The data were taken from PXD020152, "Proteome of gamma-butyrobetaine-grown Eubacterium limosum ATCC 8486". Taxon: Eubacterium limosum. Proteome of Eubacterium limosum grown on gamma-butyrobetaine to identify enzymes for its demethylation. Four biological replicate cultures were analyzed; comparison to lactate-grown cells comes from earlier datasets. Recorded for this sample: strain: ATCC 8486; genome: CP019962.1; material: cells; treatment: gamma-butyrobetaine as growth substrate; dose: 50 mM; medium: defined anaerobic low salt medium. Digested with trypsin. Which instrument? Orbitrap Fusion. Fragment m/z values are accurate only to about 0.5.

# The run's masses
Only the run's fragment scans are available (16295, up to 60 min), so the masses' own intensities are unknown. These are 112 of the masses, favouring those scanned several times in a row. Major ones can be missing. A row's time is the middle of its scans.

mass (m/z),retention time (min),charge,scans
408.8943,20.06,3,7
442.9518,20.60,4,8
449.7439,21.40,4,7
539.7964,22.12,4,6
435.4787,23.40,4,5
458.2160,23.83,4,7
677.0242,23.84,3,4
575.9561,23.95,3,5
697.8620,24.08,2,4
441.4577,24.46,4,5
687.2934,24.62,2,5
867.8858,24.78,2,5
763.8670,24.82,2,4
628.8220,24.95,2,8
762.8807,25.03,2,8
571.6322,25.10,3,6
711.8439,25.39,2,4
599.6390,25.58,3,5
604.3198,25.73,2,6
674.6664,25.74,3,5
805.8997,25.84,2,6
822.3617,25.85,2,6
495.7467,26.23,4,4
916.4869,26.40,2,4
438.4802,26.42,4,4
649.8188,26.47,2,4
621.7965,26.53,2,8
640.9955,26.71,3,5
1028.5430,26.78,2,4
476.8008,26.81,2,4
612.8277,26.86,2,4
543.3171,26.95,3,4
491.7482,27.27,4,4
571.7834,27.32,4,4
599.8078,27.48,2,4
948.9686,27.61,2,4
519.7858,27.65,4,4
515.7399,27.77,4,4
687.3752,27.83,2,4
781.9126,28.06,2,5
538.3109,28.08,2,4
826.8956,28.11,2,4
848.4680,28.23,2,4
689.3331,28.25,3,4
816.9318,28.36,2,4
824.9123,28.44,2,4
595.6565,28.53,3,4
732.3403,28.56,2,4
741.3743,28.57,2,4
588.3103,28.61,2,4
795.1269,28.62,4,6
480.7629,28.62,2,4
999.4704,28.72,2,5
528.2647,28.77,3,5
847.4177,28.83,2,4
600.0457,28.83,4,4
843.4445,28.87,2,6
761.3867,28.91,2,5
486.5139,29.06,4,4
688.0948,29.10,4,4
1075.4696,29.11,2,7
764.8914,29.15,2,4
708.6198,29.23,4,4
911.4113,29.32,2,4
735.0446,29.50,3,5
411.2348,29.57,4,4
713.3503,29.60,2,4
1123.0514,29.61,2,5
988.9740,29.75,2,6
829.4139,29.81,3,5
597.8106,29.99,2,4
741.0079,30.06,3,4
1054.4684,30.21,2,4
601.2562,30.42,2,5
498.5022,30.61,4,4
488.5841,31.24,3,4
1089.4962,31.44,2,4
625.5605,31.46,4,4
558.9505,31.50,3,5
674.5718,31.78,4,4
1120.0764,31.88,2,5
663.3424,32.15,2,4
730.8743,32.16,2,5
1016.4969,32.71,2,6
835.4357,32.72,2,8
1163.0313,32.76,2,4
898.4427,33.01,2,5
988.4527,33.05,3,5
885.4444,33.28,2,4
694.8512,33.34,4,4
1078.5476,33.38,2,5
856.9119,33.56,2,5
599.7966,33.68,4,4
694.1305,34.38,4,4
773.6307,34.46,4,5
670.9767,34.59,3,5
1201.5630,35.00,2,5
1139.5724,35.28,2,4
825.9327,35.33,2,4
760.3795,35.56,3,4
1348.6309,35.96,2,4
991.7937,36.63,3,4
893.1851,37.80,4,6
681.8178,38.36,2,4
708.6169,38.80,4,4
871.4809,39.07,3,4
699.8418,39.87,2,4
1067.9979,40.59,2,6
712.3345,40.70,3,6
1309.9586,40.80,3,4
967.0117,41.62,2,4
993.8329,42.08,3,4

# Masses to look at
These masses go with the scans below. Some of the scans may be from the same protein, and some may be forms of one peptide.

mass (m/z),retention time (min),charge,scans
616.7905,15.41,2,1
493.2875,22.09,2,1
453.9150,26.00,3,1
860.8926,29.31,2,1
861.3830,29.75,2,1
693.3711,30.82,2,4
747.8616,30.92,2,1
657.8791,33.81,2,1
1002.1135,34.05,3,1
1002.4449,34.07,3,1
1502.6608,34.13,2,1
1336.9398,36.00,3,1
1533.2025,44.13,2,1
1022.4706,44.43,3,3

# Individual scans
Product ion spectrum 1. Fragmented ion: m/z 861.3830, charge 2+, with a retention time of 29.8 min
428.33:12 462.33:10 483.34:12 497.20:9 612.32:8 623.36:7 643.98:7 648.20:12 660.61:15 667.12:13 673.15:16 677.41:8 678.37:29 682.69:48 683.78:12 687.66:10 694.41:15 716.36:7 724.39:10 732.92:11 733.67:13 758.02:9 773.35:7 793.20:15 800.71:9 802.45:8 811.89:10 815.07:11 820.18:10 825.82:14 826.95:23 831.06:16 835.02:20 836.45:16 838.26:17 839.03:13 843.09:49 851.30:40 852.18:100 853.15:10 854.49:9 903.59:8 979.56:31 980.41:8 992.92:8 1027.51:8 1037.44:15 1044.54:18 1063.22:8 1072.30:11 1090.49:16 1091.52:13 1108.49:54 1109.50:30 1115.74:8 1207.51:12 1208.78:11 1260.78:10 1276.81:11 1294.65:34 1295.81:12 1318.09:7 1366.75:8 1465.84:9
Candidates, best first:
* AWGLSVESDVDTGN(deam)DR	60%
* AWGISVESDVDTGN(deam)DR	30%
Source protein: N-acetylmuramoyl-L-alanine amidase (B2M23_20745, A0AAC9QYG7)
Ion assignments, assuming the first:
precursor-H2O++	852.18
y10	1108.49
y12	1294.65
y9	979.56
y10 isotope	1109.50
y6	678.37
b10	1044.54
y10-H2O	1090.49
y11	1207.51
b4	428.33
y12 isotope	1295.81
y14++	732.92
y4	462.33
b12	1260.78
y9 isotope	980.41
b10-NH3	1027.51
a8	802.45

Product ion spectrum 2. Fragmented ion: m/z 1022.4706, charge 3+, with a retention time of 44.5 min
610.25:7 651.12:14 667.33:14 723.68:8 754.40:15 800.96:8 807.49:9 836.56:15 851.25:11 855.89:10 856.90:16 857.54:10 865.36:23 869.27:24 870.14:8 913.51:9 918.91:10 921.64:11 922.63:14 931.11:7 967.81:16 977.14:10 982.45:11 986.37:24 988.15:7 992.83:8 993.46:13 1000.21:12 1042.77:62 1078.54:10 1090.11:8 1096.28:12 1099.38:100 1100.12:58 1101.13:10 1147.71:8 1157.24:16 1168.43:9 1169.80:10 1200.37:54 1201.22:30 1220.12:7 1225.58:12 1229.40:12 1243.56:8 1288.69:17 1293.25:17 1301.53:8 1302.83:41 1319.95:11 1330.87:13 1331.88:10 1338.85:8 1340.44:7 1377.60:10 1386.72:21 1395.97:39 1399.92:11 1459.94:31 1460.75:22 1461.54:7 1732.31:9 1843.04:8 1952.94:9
Candidates, best first:
* VAVSAEGDDEQQAVDTLIELIDSGFGEEE	90%
Source protein: Phosphocarrier protein HPr (B2M23_04065, A0AAC9W282)
Ion assignments:
b21++	1099.38
b20++	1042.77
b23++	1200.37
b28++	1459.94
b19++	986.37
y8	869.27
b17++	865.36
b25-H2O++	1293.25
y7	754.40
y6	667.33
b26++	1330.87
b18++	921.64
y9	982.45
b19-H2O++	977.14
b19-H2O	1952.94
y8 isotope	870.14
b22-H2O++	1147.71
b21-H2O++	1090.11
y5	610.25

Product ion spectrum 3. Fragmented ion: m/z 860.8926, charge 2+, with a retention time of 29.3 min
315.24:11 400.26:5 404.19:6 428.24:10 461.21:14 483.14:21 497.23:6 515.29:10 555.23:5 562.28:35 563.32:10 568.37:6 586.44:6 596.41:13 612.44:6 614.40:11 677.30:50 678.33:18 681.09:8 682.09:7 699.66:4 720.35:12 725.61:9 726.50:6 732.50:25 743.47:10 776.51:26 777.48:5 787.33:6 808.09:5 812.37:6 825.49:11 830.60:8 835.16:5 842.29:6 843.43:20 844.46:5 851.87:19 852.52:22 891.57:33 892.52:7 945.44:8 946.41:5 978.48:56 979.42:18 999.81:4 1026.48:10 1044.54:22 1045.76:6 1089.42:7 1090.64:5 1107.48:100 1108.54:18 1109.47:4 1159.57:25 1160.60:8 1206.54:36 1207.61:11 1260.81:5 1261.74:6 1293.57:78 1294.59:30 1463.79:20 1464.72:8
Candidates, best first:
* AWGLSVESDVDTGNDR	65%
* AWGISVESDVDTGNDR	35%
Source protein: N-acetylmuramoyl-L-alanine amidase (B2M23_20745, A0AAC9QYG7)
Ion assignments, assuming the first:
y10	1107.48
y12	1293.57
y9	978.48
y6	677.30
y11	1206.54
y5	562.28
y8	891.57
y12 isotope	1294.59
y7	776.51
y14++	732.50
b11	1159.57
b10	1044.54
y14	1463.79
precursor-H2O++	851.87
y9 isotope	979.42
y6 isotope	678.33
y10 isotope	1108.54
y4	461.21
b6-H2O	596.41
y11 isotope	1207.61
y15++	825.49
b3	315.24
b6	614.40
b5	515.29
b10-H2O	1026.48
b7	743.47
b4	428.24
y5 isotope	563.32
b9	945.44
b11 isotope	1160.60
y14 isotope	1464.72
b8	830.60
y8 isotope	892.52
y10-H2O	1089.42
y3	404.19
a6	586.44
b8-H2O	812.37
b5-H2O	497.23
b9 isotope	946.41
y7 isotope	777.48
a4	400.26

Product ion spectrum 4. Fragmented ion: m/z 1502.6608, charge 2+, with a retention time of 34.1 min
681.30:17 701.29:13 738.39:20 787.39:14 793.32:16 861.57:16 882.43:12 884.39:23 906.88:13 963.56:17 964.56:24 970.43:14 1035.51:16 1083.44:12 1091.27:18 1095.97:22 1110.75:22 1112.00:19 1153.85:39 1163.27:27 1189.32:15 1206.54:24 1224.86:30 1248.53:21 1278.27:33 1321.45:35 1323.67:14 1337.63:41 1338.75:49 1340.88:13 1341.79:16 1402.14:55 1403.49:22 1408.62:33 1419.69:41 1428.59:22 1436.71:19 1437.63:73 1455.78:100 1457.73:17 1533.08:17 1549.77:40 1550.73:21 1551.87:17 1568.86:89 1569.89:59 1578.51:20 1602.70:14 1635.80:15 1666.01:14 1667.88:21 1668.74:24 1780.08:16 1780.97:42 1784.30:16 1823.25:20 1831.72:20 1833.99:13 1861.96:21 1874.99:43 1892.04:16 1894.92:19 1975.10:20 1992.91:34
Candidates, best first:
* AMAYEDQN(deam)GNELVIDDDFGPATEYAVR	70%
* AMAYEDQ(deam)NGNELVIDDDFGPATEYAVR	10%
* AMAYEDQNGN(deam)ELVIDDDFGPATEYAVR	5%
Source protein: N-acetylmuramoyl-L-alanine amidase (B2M23_20745, A0AAC9QYG7)
Ion assignments, assuming the first:
y13	1455.78
y14	1568.86
y14 isotope	1569.89
y16	1780.97
b12	1337.63
b13-NH3	1419.69
b14	1549.77
y21-H2O++	1153.85
b9-NH3	964.56
y15 isotope	1668.74
b11-H2O	1206.54
y10	1110.75
b14 isotope	1550.73
y15	1667.88
y6	738.39
b17	1894.92
b13	1436.71
b6	681.30
y9 or b9-H2O	963.56
y17-H2O	1892.04
y12-NH3	1323.67
y12	1340.88

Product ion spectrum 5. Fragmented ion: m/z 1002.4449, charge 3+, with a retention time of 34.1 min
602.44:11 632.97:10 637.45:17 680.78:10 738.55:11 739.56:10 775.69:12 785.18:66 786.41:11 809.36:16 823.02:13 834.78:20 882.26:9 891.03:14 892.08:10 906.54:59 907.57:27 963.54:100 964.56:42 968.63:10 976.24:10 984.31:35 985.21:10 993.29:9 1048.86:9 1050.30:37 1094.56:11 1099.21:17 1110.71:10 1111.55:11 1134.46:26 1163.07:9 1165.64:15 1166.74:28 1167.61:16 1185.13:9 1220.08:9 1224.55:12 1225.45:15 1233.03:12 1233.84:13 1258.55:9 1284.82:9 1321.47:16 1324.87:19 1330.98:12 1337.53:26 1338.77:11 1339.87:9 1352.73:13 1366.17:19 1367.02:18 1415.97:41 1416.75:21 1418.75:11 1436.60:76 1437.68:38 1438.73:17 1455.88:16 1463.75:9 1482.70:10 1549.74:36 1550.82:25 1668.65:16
Candidates, best first:
* AMAYEDQN(deam)GNELVIDDDFGPATEYAVR selected as M+1	75%
* AMAYEDQNGN(deam)ELVIDDDFGPATEYAVR selected as M+1	10%
* other	15%
Source protein: N-acetylmuramoyl-L-alanine amidase (B2M23_20745, A0AAC9QYG7)
Ion assignments, assuming the first:
y9	963.54
b13	1436.60
y14++	785.18
y8	906.54
y9 isotope	964.56
b26++	1415.97
b13 isotope	1437.68
b19++	1050.30
b14	1549.74
y8 isotope	907.57
b12	1337.53
b14 isotope	1550.82
y15++	834.78
y24++ or b25++	1366.17
y5	637.45
y13	1455.88
b7 or y7	809.36
y11	1225.45
b14++	775.69
b11	1224.55
b24++	1330.98
y6	738.55
y10	1110.71
y23++	1284.82
y22++	1220.08

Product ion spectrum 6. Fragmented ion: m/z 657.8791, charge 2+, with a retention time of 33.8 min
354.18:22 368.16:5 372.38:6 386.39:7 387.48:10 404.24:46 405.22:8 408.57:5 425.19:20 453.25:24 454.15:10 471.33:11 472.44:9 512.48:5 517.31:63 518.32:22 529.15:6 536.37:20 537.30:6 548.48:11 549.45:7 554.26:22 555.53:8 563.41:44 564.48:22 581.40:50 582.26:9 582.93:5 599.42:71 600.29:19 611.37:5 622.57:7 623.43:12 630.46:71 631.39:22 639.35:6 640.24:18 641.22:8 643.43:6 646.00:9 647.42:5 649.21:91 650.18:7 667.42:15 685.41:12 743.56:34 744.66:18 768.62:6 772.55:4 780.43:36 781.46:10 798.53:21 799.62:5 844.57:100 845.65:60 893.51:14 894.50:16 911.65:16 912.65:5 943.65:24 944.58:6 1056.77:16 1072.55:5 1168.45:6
Candidates, best first:
* EELVTLLIQEK	99%
Source protein: Arsenical resistance operon transcriptional repressor ArsD (arsD, A0AAC9W2C7)
Ion assignments:
y7	844.57
precursor-H2O++	649.21
y5	630.46
y4	517.31
y7 isotope	845.65
y3	404.24
b7-H2O	780.43
y6	743.56
b4-H2O	453.25
y8	943.65
b3-H2O	354.18
y4 isotope	518.32
y5 isotope	631.39
b5-H2O	554.26
b7	798.53
y6 isotope	744.66
b8	911.65
y9	1056.77
b6-H2O	667.42
b8-H2O	893.51
b6	685.41
b4	471.33
b7-H2O isotope	781.46
b4-H2O isotope	454.15
y3 isotope	405.22
y8 isotope	944.58
b8 isotope	912.65
b7 isotope	799.62

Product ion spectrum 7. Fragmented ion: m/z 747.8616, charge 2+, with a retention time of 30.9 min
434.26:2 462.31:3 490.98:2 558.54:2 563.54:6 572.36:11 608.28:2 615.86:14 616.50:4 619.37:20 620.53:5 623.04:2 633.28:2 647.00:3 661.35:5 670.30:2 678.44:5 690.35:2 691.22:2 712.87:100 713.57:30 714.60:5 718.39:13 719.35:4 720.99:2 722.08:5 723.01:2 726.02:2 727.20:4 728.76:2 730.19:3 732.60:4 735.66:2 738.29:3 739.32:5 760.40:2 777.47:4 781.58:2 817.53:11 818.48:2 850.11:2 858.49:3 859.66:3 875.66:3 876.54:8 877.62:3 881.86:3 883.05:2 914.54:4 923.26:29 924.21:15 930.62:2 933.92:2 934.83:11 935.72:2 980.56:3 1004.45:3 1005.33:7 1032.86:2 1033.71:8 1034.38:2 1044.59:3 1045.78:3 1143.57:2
Candidates, best first:
* FGDMNIVVGQMQR	99%
Source protein: N-acetylmuramoyl-L-alanine amidase (B2M23_20745, A0AAC9QYG7)
Ion assignments:
y5	619.37
y6	718.39
y7	817.53
b8	876.54
y5 isotope	620.53
b6-NH3	661.35
b6	678.44
y6 isotope	719.35
b7	777.47
b8-H2O	858.49
b8 isotope	877.62
y7 isotope	818.48
y3	434.26
b7-NH3	760.40

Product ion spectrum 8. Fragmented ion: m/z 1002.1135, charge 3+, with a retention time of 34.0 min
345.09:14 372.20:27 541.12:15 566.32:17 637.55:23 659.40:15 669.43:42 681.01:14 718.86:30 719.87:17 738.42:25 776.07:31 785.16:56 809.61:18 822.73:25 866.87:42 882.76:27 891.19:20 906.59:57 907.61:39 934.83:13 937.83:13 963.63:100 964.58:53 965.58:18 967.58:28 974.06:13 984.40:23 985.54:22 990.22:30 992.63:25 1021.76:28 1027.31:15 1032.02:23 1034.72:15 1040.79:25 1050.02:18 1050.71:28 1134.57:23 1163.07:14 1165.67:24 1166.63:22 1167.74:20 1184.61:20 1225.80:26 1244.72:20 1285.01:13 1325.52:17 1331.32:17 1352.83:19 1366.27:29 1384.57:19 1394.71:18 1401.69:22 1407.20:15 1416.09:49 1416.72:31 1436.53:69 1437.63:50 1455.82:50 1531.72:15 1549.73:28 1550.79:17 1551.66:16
Candidates, best first:
* AMAYEDQN(deam)GNELVIDDDFGPATEYAVR	75%
* AMAYEDQ(deam)NGNELVIDDDFGPATEYAVR	5%
* AMAYEDQNGN(deam)ELVIDDDFGPATEYAVR	5%
Source protein: N-acetylmuramoyl-L-alanine amidase (B2M23_20745, A0AAC9QYG7)
Ion assignments, assuming the first:
y9	963.63
b13	1436.53
y8	906.59
y14++	785.16
y9 isotope	964.58
b13 isotope	1437.63
y13	1455.82
b26++	1416.09
b12++	669.43
y8 isotope	907.61
b13++	718.86
y24++ or b25++	1366.27
b18++	1021.76
b14	1549.73
y11	1225.80
y6	738.42
y5	637.55
y25++	1401.69
y16++	891.19
b22++	1184.61
b19++	1050.02
y7	809.61
b14 isotope	1550.79
b5	566.32
y3	345.09
y23++	1285.01

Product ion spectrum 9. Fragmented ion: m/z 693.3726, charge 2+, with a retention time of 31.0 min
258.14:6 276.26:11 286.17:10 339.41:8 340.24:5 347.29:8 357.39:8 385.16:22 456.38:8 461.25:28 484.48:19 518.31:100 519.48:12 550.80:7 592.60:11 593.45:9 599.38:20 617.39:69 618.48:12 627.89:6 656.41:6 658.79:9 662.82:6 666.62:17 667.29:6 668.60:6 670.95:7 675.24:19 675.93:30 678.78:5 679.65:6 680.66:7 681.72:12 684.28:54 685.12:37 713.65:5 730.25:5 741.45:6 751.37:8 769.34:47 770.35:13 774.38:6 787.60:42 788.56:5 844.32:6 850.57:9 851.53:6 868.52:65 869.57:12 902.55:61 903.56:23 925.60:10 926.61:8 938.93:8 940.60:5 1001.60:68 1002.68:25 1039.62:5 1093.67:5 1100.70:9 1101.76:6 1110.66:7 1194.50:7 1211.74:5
Candidates, best first:
* N(deam)GLVVDGIVGNATR	98%
Source protein: N-acetylmuramoyl-L-alanine amidase (B2M23_20745, A0AAC9QYG7)
Ion assignments:
y5	518.31
y6	617.39
y10	1001.60
b9	868.52
y9	902.55
precursor-H2O++	684.28
b8	769.34
y8	787.60
y4	461.25
y10 isotope	1002.68
y9 isotope	903.56
b4	385.16
b6	599.38
b5	484.48
b8 isotope	770.35
b9 isotope	869.57
y6 isotope	618.48
y5 isotope	519.48
y2	276.26
b10	925.60
b3	286.17
y11	1100.70
b9-H2O	850.57
y3	347.29
b8-H2O	751.37
a5	456.38
b12	1110.66
y11++	550.80
b7	656.41
y11 isotope	1101.76
a8	741.45
b13	1211.74
y8 isotope	788.56
b11	1039.62
b12-NH3	1093.67

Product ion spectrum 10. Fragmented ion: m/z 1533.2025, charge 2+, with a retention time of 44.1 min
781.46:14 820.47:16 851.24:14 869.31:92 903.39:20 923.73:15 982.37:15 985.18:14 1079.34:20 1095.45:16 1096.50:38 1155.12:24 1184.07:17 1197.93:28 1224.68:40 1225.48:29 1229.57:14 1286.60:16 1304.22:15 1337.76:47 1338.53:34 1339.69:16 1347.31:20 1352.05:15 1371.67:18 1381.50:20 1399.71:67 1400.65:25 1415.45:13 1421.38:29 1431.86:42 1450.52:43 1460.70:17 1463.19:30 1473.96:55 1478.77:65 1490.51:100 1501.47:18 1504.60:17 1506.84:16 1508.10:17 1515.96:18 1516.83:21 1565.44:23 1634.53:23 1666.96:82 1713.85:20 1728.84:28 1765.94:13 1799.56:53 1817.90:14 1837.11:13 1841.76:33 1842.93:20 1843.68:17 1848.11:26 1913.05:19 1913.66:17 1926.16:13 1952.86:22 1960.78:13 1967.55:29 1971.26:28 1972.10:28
Candidates, best first:
* VAVSAEGDDEQQAVDTLIELIDSGFGEEE	90%
Source protein: Phosphocarrier protein HPr (B2M23_04065, A0AAC9W282)
Ion assignments:
y8	869.31
y15	1666.96
b14	1399.71
y12	1337.76
y13	1450.52
y11	1224.68
b18	1841.76
b17	1728.84
b14 isotope	1400.65
b19-H2O	1952.86
b18 isotope	1842.93
y10	1095.45
y9	982.37
b12	1229.57
y17	1837.11
y16	1765.94

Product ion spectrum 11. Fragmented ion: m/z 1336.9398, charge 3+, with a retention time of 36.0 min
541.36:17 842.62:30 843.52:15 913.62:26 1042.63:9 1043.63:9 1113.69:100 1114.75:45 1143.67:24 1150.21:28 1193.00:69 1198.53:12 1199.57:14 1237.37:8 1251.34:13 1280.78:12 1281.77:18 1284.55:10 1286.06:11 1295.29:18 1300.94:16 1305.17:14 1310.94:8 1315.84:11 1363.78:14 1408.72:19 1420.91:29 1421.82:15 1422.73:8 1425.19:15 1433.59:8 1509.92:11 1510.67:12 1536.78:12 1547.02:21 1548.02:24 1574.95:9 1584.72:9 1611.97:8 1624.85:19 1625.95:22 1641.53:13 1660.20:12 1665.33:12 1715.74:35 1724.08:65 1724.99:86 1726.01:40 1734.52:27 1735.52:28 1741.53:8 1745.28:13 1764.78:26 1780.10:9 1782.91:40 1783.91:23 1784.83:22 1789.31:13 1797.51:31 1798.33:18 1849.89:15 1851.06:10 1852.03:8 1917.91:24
Candidates, best first:
* SIDVFPAWGHGIQTDGTPDC(cam)GC(cam)TDGGYTEAGLMGPIVR selected as M+1	90%
Source protein: N-acetylmuramoyl-L-alanine amidase (B2M23_20745, A0AAC9QYG7)
Ion assignments:
y21++	1113.69
y23++	1193.00
y33++	1724.08
b17	1782.91
y34++	1797.51
y8	842.62
b33++	1734.52
y9	913.62
y11	1143.67
b17 isotope	1783.91
b15 isotope	1625.95
y30++	1547.02
b15	1624.85
b13	1408.72
y5	541.36
y25++	1300.94
y8 isotope	843.52
y13	1363.78
b12	1280.78
b14 or y29-NH3++	1509.92
b30-H2O++	1574.95
y10	1042.63
b27++	1433.59
b23++	1237.37

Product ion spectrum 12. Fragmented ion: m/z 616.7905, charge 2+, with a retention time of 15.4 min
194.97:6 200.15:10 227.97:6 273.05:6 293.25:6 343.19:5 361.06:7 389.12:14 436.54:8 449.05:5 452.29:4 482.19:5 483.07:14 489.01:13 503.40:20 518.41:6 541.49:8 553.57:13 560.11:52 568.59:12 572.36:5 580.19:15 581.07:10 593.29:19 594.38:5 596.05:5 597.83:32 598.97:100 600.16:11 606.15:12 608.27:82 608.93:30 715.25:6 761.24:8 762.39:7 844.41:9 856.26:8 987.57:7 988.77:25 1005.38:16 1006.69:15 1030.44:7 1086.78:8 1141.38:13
Candidates, best first:
* NLDEDKEGNAK	99%
Source protein: Phosphocarrier protein HPr (B2M23_04065, A0AAC9W282)
Ion assignments:
y10++	560.11
y9++	503.40
y9	1005.38
y4	389.12
a2 or y2-H2O	200.15
b7	844.41
y7	761.24
y5	518.41
b2	227.97
b6	715.25
b3	343.19

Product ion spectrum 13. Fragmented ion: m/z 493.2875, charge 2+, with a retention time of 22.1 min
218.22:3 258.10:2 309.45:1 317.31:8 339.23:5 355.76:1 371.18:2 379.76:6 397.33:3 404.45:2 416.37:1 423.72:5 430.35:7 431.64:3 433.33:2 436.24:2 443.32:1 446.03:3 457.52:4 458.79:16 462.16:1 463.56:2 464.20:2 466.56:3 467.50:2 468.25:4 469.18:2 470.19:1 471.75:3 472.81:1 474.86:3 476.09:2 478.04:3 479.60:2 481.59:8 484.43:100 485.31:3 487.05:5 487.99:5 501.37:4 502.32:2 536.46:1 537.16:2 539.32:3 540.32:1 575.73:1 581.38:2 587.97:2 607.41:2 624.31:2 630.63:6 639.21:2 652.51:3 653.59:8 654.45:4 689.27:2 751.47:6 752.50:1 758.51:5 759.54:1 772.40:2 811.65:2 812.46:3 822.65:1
Candidates, best first:
* QVQEALVAK	95%
Source protein: N-acetylmuramoyl-L-alanine amidase (B2M23_20745, A0AAC9QYG7)
Ion assignments:
precursor-H2O++	484.43
y3	317.31
y4	430.35
b7-NH3	751.47
y7++	379.76
b3-NH3	339.23
y7	758.51
b4-NH3	468.25
y5	501.37
b5-NH3	539.32
y2	218.22
b4-NH3 isotope	469.18
y7 isotope	759.54
b5-NH3 isotope	540.32
b7-NH3 isotope	752.50

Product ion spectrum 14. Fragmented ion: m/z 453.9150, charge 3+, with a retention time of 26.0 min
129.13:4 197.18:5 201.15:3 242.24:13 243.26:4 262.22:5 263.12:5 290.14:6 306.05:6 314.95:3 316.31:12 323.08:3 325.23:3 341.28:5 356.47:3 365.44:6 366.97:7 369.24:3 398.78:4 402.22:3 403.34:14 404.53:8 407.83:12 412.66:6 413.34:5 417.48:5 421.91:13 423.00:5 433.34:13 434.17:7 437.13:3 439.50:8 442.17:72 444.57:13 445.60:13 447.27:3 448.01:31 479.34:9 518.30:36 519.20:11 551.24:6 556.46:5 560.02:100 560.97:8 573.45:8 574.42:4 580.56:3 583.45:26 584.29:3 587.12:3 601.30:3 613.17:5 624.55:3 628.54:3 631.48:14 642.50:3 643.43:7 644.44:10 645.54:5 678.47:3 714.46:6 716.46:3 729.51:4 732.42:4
Candidates, best first:
* IKPGMTTLDLDR	99%
Source protein: Methionine aminopeptidase (map, A0AAC9QT90)
Ion assignments:
y10++	560.02
y4	518.30
precursor-H2O+++	448.01
y5	631.48
y3	403.34
b2	242.24
b8++	421.91
y5++	316.31
y4 isotope	519.20
b9++	479.34
y2	290.14
y6	732.42
b7	729.51
b6	628.54

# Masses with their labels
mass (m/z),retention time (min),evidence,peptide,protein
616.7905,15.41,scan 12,NLDEDKEGNAK,Phosphocarrier protein HPr (A0AAC9W282)
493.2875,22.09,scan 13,QVQEALVAK,N-acetylmuramoyl-L-alanine amidase (A0AAC9QYG7)
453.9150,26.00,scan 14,IKPGMTTLDLDR,map
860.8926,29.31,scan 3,AWGLSVESDVDTGNDR (I or L uncertain),N-acetylmuramoyl-L-alanine amidase (A0AAC9QYG7)
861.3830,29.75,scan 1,AWGLSVESDVDTGN(deam)DR (I or L uncertain),N-acetylmuramoyl-L-alanine amidase (A0AAC9QYG7)
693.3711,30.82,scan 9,N(deam)GLVVDGIVGNATR,N-acetylmuramoyl-L-alanine amidase (A0AAC9QYG7)
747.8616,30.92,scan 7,FGDMNIVVGQMQR,N-acetylmuramoyl-L-alanine amidase (A0AAC9QYG7)
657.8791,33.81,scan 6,EELVTLLIQEK,arsD
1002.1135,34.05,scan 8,AMAYEDQN(deam)GNELVIDDDFGPATEYAVR (site uncertain),N-acetylmuramoyl-L-alanine amidase (A0AAC9QYG7)
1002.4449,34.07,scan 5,AMAYEDQN(deam)GNELVIDDDFGPATEYAVR selected as M+1 (uncertain),N-acetylmuramoyl-L-alanine amidase (A0AAC9QYG7)
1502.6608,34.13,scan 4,AMAYEDQN(deam)GNELVIDDDFGPATEYAVR (site uncertain),N-acetylmuramoyl-L-alanine amidase (A0AAC9QYG7)
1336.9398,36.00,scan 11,SIDVFPAWGHGIQTDGTPDC(cam)GC(cam)TDGGYTEAGLMGPIVR selected as M+1,N-acetylmuramoyl-L-alanine amidase (A0AAC9QYG7)
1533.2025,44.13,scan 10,VAVSAEGDDEQQAVDTLIELIDSGFGEEE,Phosphocarrier protein HPr (A0AAC9W282)
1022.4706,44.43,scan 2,VAVSAEGDDEQQAVDTLIELIDSGFGEEE,Phosphocarrier protein HPr (A0AAC9W282)

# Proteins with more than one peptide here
- Scans 1, 3, 4, 5, 7, 8, 9, 11 and 13: 6 peptides of N-acetylmuramoyl-L-alanine amidase (B2M23_20745, A0AAC9QYG7). These scans cover residues 2-39, 47-62, 209-221, 225-251, 279-287 and 312-325 of its 330 residues.
- Scans 2, 10 and 12: 2 peptides of Phosphocarrier protein HPr (B2M23_04065, A0AAC9W282). These scans cover residues 37-47 and 63-91 of its 91 residues.